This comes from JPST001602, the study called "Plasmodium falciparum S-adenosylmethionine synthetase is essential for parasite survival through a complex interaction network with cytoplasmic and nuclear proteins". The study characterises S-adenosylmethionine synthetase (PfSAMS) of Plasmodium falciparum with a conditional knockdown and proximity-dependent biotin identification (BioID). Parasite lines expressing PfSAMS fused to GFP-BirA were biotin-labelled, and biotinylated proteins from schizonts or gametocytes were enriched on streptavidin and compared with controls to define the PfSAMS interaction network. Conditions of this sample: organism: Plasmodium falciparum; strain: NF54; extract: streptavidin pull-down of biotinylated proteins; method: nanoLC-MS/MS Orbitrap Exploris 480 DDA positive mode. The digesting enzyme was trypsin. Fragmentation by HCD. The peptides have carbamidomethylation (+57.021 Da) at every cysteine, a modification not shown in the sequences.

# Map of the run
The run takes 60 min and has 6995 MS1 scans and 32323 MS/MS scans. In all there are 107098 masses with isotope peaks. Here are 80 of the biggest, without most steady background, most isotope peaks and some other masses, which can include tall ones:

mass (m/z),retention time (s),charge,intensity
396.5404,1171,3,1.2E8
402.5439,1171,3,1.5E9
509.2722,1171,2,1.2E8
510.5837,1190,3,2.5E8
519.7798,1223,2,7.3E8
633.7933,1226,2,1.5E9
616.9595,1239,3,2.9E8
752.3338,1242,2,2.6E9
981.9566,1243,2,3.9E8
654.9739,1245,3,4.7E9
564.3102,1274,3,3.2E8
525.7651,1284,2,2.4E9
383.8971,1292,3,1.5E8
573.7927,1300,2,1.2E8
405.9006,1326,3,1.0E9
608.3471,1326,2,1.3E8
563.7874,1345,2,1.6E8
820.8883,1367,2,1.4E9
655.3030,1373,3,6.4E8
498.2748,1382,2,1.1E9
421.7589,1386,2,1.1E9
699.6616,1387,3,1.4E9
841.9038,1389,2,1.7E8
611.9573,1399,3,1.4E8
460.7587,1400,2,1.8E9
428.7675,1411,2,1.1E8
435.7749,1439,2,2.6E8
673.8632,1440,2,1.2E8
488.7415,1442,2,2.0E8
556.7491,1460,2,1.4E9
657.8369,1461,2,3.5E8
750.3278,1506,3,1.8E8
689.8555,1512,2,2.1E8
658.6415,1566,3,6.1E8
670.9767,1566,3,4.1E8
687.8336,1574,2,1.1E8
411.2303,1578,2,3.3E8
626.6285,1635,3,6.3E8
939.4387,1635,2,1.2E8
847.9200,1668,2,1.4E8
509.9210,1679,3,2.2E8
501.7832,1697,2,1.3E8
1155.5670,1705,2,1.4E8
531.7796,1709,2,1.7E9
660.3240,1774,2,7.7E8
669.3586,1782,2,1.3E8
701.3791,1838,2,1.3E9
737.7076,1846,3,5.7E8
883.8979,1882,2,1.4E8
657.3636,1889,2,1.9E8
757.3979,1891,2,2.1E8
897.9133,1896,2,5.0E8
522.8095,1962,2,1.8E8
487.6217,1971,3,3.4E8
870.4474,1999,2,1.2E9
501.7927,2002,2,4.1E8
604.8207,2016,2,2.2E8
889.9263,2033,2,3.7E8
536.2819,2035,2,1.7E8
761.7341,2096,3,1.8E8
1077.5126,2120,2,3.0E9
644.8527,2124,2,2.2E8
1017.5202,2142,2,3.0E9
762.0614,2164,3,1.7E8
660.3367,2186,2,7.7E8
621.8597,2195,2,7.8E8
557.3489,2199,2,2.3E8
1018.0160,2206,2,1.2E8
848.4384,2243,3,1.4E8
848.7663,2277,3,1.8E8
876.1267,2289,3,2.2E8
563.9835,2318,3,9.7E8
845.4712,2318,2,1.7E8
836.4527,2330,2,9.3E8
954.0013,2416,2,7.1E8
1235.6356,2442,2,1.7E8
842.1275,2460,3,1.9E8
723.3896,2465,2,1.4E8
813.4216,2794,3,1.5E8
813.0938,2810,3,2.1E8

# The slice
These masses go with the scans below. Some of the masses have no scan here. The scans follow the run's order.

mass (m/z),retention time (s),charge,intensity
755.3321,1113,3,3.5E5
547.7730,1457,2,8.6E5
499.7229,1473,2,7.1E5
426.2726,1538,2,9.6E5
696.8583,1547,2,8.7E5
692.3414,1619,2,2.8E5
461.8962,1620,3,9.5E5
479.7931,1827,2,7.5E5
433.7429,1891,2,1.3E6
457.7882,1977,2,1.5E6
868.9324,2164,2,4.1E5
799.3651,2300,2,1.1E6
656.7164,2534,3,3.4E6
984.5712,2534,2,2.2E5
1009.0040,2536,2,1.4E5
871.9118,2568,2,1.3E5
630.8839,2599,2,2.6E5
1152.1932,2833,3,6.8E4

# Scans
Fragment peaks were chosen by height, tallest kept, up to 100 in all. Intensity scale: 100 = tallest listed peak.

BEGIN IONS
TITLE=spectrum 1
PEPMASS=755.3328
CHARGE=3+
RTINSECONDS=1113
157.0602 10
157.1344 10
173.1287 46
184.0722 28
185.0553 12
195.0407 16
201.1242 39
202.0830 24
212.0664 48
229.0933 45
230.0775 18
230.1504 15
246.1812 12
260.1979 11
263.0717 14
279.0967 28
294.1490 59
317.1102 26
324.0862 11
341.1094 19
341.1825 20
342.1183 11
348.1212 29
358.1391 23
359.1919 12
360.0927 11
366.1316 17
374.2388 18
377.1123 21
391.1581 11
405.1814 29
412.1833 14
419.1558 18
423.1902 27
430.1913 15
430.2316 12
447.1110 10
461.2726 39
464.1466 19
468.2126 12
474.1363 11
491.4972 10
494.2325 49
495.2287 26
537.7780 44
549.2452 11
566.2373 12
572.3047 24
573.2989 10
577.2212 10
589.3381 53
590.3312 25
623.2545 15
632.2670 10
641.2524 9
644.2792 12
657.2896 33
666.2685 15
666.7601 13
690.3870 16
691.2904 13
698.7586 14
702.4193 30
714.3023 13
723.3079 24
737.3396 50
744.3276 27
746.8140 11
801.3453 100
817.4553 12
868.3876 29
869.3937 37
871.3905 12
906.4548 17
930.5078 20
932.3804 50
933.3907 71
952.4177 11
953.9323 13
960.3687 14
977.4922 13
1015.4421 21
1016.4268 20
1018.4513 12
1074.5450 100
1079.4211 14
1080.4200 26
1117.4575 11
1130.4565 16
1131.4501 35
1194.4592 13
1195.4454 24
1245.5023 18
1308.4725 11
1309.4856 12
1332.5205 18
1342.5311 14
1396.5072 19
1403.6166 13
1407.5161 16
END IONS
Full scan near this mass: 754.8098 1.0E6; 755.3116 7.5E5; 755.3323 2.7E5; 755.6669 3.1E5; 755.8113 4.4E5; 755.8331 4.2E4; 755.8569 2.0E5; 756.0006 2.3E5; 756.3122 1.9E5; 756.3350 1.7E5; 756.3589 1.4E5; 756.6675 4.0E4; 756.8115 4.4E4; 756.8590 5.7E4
Leading candidate: NNEMDEKNDDENNIQSNLK
Chance of being right: 0.99
Assignments:
- y2, 260.1979
- y3, 374.2388
- y4, 461.2726
- y5, 589.3381
- y6, 702.4193
- y8, 930.5078
- y16^2, 953.9323
- y17^2, 1018.4513
- b2, 229.0933
- b3, 358.1391
- y5-NH3, 572.3047
- b2-NH3, 212.0664
- b3-NH3, 341.1094
Probably co-isolated: LSNDM[Oxidation]MGSYAEM[Oxidation]K [z=2] - b2 201.1242, y2 294.1490, y3 423.1902, y4 494.2325, y5 657.2896, y6 744.3276, y7 801.3453, y9 1079.4211, y10 1194.4592

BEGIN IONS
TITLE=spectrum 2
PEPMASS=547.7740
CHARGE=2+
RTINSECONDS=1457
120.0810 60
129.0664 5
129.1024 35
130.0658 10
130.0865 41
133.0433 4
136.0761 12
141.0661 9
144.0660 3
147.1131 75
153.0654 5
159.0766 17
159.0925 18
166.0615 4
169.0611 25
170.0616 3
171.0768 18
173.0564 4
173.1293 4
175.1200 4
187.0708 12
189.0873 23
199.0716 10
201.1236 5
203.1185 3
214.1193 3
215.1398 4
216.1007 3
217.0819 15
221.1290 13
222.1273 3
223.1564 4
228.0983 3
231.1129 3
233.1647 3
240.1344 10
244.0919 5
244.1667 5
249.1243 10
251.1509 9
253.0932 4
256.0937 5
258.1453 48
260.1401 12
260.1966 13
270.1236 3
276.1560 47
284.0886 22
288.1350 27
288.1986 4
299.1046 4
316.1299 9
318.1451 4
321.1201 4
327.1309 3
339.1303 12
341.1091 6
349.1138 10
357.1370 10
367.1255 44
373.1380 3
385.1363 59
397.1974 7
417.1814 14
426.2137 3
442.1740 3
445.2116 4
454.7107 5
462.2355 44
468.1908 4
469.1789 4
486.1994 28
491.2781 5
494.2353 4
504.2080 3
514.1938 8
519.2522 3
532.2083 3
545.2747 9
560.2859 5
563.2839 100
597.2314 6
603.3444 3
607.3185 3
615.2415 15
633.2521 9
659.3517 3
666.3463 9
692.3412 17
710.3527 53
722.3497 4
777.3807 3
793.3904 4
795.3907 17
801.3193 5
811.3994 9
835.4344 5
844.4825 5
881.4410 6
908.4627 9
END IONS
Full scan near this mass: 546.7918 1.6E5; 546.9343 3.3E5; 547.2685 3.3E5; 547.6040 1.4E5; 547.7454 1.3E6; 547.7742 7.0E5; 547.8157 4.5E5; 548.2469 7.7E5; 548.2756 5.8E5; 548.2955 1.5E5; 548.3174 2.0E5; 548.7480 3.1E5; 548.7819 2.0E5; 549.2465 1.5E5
Leading candidate: DALEDQYLK
Chance of being right: 0.99
Assignments:
- y1, 147.1131
- y2, 260.1966
- y5, 666.3463
- y6, 795.3907
- y7, 908.4627
- b2, 187.0708
- y1-H2O, 129.1024
- y1-NH3, 130.0865
- y6-H2O, 777.3807
- b2-H2O, 169.0611
- a2, 159.0766
- Imm-Y, 136.0761

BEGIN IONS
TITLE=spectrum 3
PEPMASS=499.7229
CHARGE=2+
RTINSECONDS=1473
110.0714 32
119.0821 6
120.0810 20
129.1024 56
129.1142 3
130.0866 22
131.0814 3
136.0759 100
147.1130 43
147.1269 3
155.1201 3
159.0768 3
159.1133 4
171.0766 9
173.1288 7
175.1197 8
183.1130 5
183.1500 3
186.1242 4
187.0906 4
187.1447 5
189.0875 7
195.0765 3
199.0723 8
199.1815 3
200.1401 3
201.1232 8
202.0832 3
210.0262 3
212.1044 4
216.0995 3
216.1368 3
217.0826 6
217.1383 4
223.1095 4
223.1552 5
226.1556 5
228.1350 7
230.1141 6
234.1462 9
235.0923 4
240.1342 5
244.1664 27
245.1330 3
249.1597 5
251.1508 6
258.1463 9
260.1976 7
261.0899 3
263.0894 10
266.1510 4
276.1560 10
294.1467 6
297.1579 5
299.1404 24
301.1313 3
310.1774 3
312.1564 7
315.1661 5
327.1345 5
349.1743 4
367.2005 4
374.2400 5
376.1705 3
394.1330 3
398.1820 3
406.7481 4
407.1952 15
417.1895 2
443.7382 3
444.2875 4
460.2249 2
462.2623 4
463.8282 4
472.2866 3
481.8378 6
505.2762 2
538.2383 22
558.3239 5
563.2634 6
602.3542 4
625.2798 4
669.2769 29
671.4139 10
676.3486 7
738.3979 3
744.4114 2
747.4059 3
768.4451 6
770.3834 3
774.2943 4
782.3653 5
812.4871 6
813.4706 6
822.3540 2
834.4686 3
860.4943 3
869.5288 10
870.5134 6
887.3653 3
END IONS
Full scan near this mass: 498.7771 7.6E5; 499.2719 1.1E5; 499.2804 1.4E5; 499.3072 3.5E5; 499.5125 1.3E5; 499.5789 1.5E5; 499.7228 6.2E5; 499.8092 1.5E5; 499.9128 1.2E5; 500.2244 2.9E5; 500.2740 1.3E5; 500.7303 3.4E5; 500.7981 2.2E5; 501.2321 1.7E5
Leading candidate: ESIMMMEK
Chance of being right: 0.99
Assignments:
- y1, 147.1130
- y2, 276.1560
- y3, 407.1952
- y4, 538.2383
- y5, 669.2769
- y6, 782.3653
- b2, 217.0826
- y1-H2O, 129.1024
- y1-NH3, 130.0866
- y2-H2O, 258.1463
- b2-H2O, 199.0723
- b3-H2O, 312.1564
- a2, 189.0875
- internal IMM, 376.1705

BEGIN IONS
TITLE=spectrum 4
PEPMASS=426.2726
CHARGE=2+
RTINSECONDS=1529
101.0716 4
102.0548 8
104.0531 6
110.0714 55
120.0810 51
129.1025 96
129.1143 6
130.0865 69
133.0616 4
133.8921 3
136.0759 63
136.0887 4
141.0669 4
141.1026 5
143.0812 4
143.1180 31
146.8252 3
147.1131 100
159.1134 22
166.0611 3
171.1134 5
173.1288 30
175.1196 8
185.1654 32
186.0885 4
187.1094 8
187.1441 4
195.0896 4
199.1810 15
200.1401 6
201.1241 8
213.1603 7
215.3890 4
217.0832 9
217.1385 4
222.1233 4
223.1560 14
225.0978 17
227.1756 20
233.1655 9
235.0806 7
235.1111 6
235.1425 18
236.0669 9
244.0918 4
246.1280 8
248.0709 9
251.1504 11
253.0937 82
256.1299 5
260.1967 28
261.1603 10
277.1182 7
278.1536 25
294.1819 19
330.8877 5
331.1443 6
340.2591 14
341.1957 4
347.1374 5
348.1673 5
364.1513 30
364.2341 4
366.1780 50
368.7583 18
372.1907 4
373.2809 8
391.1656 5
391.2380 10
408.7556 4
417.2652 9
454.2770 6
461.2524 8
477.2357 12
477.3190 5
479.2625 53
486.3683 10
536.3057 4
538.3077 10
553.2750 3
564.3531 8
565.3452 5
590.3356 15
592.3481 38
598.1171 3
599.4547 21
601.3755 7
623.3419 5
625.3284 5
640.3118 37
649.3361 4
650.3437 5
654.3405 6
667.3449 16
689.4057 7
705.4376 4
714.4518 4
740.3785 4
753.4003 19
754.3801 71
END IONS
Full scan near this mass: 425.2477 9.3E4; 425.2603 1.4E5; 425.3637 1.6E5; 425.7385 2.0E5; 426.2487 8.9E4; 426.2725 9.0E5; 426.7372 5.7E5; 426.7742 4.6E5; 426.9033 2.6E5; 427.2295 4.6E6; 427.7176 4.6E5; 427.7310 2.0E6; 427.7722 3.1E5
Leading candidate: DHILLIK
Chance of being right: 0.98
Assignments:
- y1, 147.1131
- y2, 260.1967
- y3, 373.2809
- y4, 486.3683
- y5, 599.4547
- y6^2, 368.7583
- b2, 253.0937
- b3, 366.1780
- b4, 479.2625
- b5, 592.3481
- b6, 705.4376
- y1-H2O, 129.1025
- y1-NH3, 130.0865
- b2-H2O, 235.0806
- b3-H2O, 348.1673
- b4-H2O, 461.2524
- a2, 225.0978
- a5, 564.3531
- precursor-H2O^2, 417.2652
- internal ILL, 340.2591
- internal HIL, 364.2341
- internal HILL, 477.3190
- Imm-H, 110.0714

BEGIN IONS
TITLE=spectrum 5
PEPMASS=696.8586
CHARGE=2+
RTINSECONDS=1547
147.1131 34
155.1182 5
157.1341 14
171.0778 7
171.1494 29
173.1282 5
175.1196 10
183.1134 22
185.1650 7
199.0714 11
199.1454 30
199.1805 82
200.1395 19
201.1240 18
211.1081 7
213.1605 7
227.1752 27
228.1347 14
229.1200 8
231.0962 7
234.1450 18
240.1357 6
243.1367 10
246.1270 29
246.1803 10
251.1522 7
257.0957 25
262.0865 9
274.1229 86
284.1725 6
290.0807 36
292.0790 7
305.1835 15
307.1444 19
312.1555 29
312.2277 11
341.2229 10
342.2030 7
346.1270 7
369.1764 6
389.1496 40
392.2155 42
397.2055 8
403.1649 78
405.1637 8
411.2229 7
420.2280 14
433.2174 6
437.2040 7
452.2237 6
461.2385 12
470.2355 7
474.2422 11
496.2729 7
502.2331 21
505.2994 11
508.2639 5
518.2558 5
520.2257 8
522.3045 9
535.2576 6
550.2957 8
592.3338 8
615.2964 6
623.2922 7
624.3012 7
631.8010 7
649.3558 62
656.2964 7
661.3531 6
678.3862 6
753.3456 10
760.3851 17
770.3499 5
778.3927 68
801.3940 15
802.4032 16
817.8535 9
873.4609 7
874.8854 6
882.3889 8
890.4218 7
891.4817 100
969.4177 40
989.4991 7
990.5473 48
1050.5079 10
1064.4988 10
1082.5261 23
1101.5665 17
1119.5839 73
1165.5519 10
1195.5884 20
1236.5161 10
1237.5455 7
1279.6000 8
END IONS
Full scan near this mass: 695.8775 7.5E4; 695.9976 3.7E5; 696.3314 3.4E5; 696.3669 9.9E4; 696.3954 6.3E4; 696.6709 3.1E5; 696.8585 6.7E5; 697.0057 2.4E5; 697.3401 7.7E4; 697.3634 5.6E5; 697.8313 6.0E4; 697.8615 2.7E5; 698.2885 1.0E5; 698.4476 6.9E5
Leading candidate: LCEVLEGSISASK
Chance of being right: 0.99
Assignments:
- y1, 147.1131
- y2, 234.1450
- y3, 305.1835
- y4, 392.2155
- y5, 505.2994
- y6, 592.3338
- y7, 649.3558
- y8, 778.3927
- y9, 891.4817
- y10, 990.5473
- y11, 1119.5839
- b2, 274.1229
- b3, 403.1649
- b4, 502.2331
- y8-H2O, 760.3851
- y9-H2O, 873.4609
- y12-NH3^2, 631.8010
- a2, 246.1270
- a4, 474.2422
- internal SI-CO, 173.1282
- internal SI-H2O, 183.1134
- internal VL-CO, 185.1650
- internal SI, 201.1240
- internal EV-H2O, 211.1081
- internal VL, 213.1605
- internal EV, 229.1200
- internal LE, 243.1367
- internal CE-CO, 262.0865
- internal CE, 290.0807
- internal EVL, 342.2030
- internal CEV, 389.1496

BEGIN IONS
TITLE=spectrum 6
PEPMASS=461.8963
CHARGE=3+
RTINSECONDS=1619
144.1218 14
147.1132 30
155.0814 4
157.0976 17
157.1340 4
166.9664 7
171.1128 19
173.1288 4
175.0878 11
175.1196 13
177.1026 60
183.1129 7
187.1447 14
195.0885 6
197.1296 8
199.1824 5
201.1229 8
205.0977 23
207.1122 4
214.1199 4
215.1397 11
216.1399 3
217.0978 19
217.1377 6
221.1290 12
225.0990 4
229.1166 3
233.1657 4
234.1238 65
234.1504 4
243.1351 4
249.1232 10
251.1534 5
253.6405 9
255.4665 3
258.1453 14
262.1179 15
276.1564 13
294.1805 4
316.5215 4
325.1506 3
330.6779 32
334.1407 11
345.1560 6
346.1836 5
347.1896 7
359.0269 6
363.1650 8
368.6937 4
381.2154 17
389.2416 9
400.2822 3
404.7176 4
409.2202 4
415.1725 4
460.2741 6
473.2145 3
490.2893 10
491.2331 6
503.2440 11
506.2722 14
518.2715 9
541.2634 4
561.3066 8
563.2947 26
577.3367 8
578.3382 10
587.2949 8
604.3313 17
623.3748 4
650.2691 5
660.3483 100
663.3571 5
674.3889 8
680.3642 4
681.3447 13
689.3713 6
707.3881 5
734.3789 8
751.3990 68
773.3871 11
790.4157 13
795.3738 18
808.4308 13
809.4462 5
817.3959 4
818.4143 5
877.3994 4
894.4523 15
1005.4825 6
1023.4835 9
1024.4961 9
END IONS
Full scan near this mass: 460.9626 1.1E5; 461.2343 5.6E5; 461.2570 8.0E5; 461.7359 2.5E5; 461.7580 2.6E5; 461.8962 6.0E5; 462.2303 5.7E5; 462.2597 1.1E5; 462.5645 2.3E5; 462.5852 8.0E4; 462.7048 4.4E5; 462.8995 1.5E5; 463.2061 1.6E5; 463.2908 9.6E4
Leading candidate: GVGFEVNYHSFK
Chance of being right: 0.90
Assignments:
- y1, 147.1132
- y2, 294.1805
- y3, 381.2154
- y4, 518.2715
- y5, 681.3447
- y6, 795.3738
- y7, 894.4523
- y8, 1023.4835
- b2, 157.0976
- b3, 214.1199
- y8-H2O, 1005.4825
- y8-H2O^2, 503.2440

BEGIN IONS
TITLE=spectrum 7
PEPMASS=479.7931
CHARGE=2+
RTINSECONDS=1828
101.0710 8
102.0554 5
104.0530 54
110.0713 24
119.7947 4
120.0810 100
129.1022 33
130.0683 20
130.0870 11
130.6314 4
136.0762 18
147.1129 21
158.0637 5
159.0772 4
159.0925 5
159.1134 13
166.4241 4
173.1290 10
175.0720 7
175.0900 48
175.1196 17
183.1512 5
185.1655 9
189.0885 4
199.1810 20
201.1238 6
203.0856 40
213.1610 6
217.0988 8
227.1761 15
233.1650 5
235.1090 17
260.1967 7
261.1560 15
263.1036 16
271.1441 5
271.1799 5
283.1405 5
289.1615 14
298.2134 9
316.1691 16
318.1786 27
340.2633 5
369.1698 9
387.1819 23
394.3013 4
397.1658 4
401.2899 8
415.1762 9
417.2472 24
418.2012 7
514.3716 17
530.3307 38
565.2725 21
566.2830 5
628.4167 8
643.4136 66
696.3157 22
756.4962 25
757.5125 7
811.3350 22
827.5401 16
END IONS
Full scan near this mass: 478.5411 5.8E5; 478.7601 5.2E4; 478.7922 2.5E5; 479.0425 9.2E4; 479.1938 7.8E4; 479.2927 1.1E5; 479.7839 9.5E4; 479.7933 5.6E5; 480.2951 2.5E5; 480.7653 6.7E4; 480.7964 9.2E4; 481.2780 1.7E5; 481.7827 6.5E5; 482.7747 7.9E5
Leading candidate: MALVIQVGK
Chance of being right: 0.90
Assignments:
- y1, 147.1129
- y6, 643.4136
- y7, 756.4962
- y8, 827.5401
- b2, 203.0856
- b3, 316.1691
- y1-H2O, 129.1022
- y1-NH3, 130.0870
- a2, 175.0900
- Imm-Q, 101.0710
- Imm-M, 104.0530

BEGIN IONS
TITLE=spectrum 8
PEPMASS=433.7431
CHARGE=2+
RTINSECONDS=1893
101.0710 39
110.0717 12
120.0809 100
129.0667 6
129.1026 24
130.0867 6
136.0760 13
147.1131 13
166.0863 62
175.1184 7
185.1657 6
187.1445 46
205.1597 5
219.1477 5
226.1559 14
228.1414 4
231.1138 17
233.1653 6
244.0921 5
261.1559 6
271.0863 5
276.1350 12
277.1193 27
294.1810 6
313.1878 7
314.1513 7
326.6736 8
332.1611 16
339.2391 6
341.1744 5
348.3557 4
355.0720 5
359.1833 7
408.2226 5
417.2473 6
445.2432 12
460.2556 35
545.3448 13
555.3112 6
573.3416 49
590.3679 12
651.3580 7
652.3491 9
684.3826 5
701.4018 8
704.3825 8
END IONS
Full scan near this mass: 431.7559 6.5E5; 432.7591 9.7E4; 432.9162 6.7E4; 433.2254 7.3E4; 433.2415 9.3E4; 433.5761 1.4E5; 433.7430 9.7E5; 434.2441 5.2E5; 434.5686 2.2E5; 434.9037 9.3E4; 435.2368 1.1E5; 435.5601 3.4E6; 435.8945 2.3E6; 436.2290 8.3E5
Leading candidate: KPSFIQF
Chance of being right: 0.95
Assignments:
- y1, 166.0863
- b2, 226.1559
- b3, 313.1878
- b4, 460.2556
- b5, 573.3416
- b6, 701.4018
- y2-H2O, 276.1350
- y2-NH3, 277.1193
- a5, 545.3448
- internal PSF-H2O, 314.1513
- internal PSF, 332.1611
- internal PSFI, 445.2432
- Imm-Q, 101.0710
- Imm-F, 120.0809

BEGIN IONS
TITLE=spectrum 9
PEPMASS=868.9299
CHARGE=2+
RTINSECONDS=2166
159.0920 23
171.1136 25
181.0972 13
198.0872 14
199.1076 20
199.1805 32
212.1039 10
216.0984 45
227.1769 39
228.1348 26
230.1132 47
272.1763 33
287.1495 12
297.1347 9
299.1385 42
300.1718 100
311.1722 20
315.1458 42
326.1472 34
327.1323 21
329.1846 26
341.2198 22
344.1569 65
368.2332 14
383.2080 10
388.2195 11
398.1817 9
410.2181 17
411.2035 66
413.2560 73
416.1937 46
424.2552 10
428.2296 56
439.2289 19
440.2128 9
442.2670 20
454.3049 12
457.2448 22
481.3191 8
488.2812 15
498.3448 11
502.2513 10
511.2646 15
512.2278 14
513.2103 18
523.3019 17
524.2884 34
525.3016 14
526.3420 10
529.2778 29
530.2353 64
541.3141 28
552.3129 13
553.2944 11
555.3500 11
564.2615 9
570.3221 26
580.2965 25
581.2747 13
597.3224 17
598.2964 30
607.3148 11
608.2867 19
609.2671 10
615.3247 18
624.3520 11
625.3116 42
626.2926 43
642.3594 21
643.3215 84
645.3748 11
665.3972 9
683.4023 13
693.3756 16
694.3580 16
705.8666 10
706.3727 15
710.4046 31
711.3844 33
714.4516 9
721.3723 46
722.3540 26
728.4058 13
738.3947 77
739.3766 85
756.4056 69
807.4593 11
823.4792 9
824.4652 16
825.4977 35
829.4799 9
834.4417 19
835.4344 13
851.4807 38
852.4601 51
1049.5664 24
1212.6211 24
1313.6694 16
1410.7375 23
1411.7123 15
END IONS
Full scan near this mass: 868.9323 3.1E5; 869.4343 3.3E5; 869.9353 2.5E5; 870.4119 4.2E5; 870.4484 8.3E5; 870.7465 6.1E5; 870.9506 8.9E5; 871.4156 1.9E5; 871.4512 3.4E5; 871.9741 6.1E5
Leading candidate: YYPTYGYDILNNIK
Chance of being right: 0.90
Assignments:
- y4, 488.2812
- y6, 714.4516
- y7, 829.4799
- y9, 1049.5664
- y10, 1212.6211
- y11, 1313.6694
- y12, 1410.7375
- y12^2, 705.8666
- b2, 327.1323
- y10-NH3^2, 598.2964
- a2, 299.1385
- y12^2+i, 706.3727

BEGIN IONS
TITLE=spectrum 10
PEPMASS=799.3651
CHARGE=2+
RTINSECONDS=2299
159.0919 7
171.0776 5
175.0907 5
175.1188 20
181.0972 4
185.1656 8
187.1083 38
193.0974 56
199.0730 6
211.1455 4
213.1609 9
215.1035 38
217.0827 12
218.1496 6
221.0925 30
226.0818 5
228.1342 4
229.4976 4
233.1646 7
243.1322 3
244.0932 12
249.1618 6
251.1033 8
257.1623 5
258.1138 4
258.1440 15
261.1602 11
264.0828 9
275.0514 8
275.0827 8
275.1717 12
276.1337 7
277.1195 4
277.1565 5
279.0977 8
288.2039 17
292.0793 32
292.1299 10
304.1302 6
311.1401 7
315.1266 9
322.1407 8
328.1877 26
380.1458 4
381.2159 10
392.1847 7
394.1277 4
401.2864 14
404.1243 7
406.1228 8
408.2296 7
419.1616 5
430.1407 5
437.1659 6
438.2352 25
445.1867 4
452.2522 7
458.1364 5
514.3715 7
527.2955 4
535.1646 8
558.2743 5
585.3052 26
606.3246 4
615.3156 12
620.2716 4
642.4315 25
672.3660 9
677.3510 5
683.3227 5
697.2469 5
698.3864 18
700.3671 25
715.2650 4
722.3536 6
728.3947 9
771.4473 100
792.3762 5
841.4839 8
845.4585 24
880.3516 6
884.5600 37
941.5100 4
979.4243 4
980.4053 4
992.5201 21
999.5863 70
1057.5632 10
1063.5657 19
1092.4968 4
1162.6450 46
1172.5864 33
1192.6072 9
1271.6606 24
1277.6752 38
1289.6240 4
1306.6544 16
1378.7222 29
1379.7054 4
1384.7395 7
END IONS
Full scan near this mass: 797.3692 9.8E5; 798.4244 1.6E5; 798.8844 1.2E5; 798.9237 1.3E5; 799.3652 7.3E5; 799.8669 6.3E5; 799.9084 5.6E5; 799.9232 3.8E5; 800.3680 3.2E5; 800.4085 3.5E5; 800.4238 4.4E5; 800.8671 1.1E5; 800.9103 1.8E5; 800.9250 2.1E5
Leading candidate: MCNEAFFLFYQK
Chance of being right: 0.99
Assignments:
- y2, 275.1717
- y3, 438.2352
- y4, 585.3052
- y5, 698.3864
- y6, 845.4585
- y7, 992.5201
- y8, 1063.5657
- y9, 1192.6072
- y10, 1306.6544
- b2, 292.0793
- b3, 406.1228
- b4, 535.1646
- y2-H2O, 257.1623
- y2-NH3, 258.1440
- y10-NH3, 1289.6240
- a2, 264.0828
Probably co-isolated: DVLVDSELLYAYAK [z=2] - b2 215.1035, y2 218.1496, b3 328.1877, y3 381.2159, y4 452.2522, y5 615.3156, y6 728.3947, y7 841.4839, y9 1057.5632, y10 1172.5864, y11 1271.6606, y12 1384.7395

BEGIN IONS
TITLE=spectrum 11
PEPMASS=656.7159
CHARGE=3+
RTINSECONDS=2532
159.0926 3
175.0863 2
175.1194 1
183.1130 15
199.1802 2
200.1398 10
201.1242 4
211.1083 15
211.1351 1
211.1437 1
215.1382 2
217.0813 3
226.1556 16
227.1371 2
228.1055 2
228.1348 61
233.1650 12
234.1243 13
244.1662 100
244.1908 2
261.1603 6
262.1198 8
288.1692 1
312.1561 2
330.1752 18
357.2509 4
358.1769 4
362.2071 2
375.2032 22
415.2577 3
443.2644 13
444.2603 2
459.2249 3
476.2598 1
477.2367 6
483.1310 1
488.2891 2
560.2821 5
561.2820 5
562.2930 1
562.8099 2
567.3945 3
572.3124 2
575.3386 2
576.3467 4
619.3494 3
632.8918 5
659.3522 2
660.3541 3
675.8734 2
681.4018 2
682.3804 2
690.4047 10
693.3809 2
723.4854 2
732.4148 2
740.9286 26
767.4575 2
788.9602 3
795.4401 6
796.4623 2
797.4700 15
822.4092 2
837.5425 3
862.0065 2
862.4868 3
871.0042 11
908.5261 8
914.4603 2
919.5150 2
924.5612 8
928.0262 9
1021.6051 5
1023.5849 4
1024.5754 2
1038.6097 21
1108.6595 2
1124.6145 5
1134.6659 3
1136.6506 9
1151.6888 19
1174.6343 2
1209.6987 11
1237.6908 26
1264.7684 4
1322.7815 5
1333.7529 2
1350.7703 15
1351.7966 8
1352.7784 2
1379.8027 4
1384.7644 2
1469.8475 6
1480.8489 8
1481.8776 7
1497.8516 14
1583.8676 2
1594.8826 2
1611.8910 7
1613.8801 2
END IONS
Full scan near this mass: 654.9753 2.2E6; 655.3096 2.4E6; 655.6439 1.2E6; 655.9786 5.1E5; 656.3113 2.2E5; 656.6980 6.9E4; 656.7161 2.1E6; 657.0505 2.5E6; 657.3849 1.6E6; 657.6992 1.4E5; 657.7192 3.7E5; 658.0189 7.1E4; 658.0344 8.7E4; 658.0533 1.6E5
Leading candidate: INFLTDILNSNRPLIPK
Chance of being right: 0.99
Assignments:
- y2, 244.1662
- y3, 357.2509
- y6, 723.4854
- y8, 924.5612
- y9, 1038.6097
- y10, 1151.6888
- y10^2, 576.3467
- y11, 1264.7684
- y11^2, 632.8918
- y12, 1379.8027
- y12^2, 690.4047
- y13, 1480.8489
- y13^2, 740.9286
- y14^2, 797.4700
- y15^2, 871.0042
- y16^2, 928.0262
- b2, 228.1348
- b3, 375.2032
- b4, 488.2891
- b14, 1611.8910
- y2-H2O, 226.1556
- y2-NH3, 227.1371
- y10-NH3, 1134.6659
- y12-H2O^2, 681.4018
- y13-NH3^2, 732.4148
- y14-NH3^2, 788.9602
- y15-H2O^2, 862.0065
- y15-NH3^2, 862.4868
- y16-NH3^2, 919.5150
- b2-NH3, 211.1083
- b3-NH3, 358.1769
- b5-NH3, 572.3124
- a2, 200.1398
- internal PL, 211.1437
- internal LT, 215.1382
- internal TD, 217.0813
- internal FL-CO, 233.1650
- internal NF-CO, 234.1243
- internal FL, 261.1603
- internal NF, 262.1198
- internal FLT, 362.2071
- internal FLTD, 477.2367

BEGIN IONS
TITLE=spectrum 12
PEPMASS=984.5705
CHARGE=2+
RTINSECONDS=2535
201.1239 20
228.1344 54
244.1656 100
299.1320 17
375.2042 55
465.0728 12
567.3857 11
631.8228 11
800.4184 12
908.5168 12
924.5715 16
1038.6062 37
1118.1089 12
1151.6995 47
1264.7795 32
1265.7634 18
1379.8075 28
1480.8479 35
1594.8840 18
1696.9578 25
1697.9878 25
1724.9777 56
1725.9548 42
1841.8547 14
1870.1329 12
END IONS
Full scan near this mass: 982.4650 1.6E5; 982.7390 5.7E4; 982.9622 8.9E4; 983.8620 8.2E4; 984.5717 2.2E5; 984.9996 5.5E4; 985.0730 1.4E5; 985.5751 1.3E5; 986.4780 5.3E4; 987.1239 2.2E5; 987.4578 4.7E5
Same neutral mass as scan 11, in a different charge state and at about the same time. The peaks in common include scan 11's b3, y2, y8, y9, y10, y11, y12 and y13.
Leading candidate: INFLTDILNSNRPLIPK
Chance of being right: 0.99
Assignments:
- y2, 244.1656
- y5, 567.3857
- y8, 924.5715
- y9, 1038.6062
- y10, 1151.6995
- y11, 1264.7795
- y12, 1379.8075
- y13, 1480.8479
- b2, 228.1344
- b3, 375.2042
- b15, 1724.9777
- b7-NH3, 800.4184
- b14-NH3, 1594.8840

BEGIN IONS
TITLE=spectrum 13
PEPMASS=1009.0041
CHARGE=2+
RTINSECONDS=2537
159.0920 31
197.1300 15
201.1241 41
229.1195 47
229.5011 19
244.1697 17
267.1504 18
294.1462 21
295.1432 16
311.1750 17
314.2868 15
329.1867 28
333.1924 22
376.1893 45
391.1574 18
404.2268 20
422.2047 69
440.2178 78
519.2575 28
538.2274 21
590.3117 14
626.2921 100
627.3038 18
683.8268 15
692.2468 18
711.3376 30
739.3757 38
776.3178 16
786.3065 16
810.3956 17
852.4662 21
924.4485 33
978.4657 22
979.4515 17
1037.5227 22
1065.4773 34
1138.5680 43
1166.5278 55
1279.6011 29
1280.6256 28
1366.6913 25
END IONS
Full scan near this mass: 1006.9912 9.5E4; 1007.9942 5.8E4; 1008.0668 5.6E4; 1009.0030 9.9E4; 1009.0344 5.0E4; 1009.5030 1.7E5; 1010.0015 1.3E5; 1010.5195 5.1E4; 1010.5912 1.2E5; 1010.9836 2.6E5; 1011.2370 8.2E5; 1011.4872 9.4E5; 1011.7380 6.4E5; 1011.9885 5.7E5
Leading candidate: DIFFQDITLNVSSNEFK
Chance of being right: 0.99
Assignments:
- y6, 711.3376
- y7, 810.3956
- y8, 924.4485
- y9, 1037.5227
- y9^2, 519.2575
- y10, 1138.5680
- y12, 1366.6913
- b2, 229.1195
- b3, 376.1893
- y13-NH3^2, 739.3757
- a2, 201.1241

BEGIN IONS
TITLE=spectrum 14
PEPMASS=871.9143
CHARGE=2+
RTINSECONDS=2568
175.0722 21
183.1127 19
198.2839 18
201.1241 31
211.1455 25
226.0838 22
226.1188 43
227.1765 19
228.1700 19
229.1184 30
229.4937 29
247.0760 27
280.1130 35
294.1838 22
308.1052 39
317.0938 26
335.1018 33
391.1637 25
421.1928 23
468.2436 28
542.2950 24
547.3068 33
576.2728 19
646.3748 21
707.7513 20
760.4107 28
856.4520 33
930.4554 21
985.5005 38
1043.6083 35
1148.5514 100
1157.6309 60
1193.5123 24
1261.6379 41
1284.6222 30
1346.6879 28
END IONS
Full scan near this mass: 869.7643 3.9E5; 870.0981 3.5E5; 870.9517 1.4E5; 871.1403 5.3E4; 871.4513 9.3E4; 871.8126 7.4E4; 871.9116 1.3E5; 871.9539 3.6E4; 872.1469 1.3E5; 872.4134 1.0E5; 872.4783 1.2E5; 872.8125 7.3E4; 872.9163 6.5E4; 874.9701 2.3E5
Leading candidate: SSCFLYESLNTFFK
Chance of being right: 0.99
Assignments:
- y2, 294.1838
- y4, 542.2950
- y7, 856.4520
- y8, 985.5005
- y9, 1148.5514
- y10, 1261.6379
- b2, 175.0722
- b3, 335.1018
- b3-H2O, 317.0938
- internal CFL, 421.1928

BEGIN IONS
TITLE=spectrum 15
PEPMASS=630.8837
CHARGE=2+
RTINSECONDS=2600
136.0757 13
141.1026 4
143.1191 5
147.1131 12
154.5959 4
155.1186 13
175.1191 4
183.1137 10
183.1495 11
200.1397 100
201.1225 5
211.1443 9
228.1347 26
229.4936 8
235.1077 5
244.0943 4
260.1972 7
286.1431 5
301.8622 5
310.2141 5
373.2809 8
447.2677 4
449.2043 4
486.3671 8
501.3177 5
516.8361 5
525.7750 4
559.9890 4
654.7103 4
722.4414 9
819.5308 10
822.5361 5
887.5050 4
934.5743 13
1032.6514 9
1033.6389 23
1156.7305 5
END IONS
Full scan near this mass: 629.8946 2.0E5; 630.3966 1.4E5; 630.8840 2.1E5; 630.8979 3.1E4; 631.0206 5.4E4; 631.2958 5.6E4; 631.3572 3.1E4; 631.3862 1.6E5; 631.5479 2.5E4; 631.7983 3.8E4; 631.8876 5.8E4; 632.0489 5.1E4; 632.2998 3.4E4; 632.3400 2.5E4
Leading candidate: NIVDLGYILLK
Chance of being right: 0.99
Assignments:
- y1, 147.1131
- y2, 260.1972
- y3, 373.2809
- y4, 486.3671
- y7, 819.5308
- y8, 934.5743
- y9, 1033.6389
- b2, 228.1347
- a2, 200.1397
- internal DLGY, 449.2043
- Imm-Y, 136.0757

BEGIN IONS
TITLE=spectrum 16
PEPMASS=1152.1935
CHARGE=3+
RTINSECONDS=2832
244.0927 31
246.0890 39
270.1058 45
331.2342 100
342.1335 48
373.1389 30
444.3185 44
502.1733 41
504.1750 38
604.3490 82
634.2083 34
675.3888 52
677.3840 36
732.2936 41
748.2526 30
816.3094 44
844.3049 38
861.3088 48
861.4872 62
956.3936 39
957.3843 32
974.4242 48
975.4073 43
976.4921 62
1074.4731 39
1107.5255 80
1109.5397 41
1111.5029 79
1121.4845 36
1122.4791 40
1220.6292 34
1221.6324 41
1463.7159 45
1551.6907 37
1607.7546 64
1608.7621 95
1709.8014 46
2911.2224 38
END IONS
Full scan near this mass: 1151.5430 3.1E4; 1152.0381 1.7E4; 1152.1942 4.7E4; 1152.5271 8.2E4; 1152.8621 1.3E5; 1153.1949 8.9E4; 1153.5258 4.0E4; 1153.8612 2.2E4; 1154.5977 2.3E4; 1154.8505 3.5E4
Leading candidate: MNEEEDLIFLGPDENTGSDQLMDWACIIAK
Chance of being right: 0.90
Assignments:
- y3, 331.2342
- y4, 444.3185
- y5, 604.3490
- y6, 675.3888
- y8, 976.4921
- y9, 1107.5255
- y10, 1220.6292
- y12, 1463.7159
- y14, 1607.7546
- b2, 246.0890
- b4, 504.1750
- b6, 748.2526
- b8, 974.4242
- b9, 1121.4845
- b7-NH3, 844.3049
- b8-H2O, 956.3936
- b8-NH3, 957.3843
- internal NE, 244.0927
- b9+i, 1122.4791
- y10+i, 1221.6324
- y14+i, 1608.7621

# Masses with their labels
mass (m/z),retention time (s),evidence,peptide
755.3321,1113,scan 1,NNEMDEKNDDENNIQSNLK
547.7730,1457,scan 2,DALEDQYLK
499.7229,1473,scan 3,ESIMMMEK
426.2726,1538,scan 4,DHILLIK
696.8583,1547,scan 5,LCEVLEGSISASK
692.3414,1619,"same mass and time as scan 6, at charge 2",GVGFEVNYHSFK
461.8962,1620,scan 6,GVGFEVNYHSFK
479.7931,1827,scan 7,MALVIQVGK
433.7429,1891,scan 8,KPSFIQF
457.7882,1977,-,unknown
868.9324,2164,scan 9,YYPTYGYDILNNIK
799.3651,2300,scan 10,MCNEAFFLFYQK
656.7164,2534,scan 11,INFLTDILNSNRPLIPK
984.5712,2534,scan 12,INFLTDILNSNRPLIPK
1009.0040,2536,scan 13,DIFFQDITLNVSSNEFK
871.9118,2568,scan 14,SSCFLYESLNTFFK
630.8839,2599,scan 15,NIVDLGYILLK
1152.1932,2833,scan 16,MNEEEDLIFLGPDENTGSDQLMDWACIIAK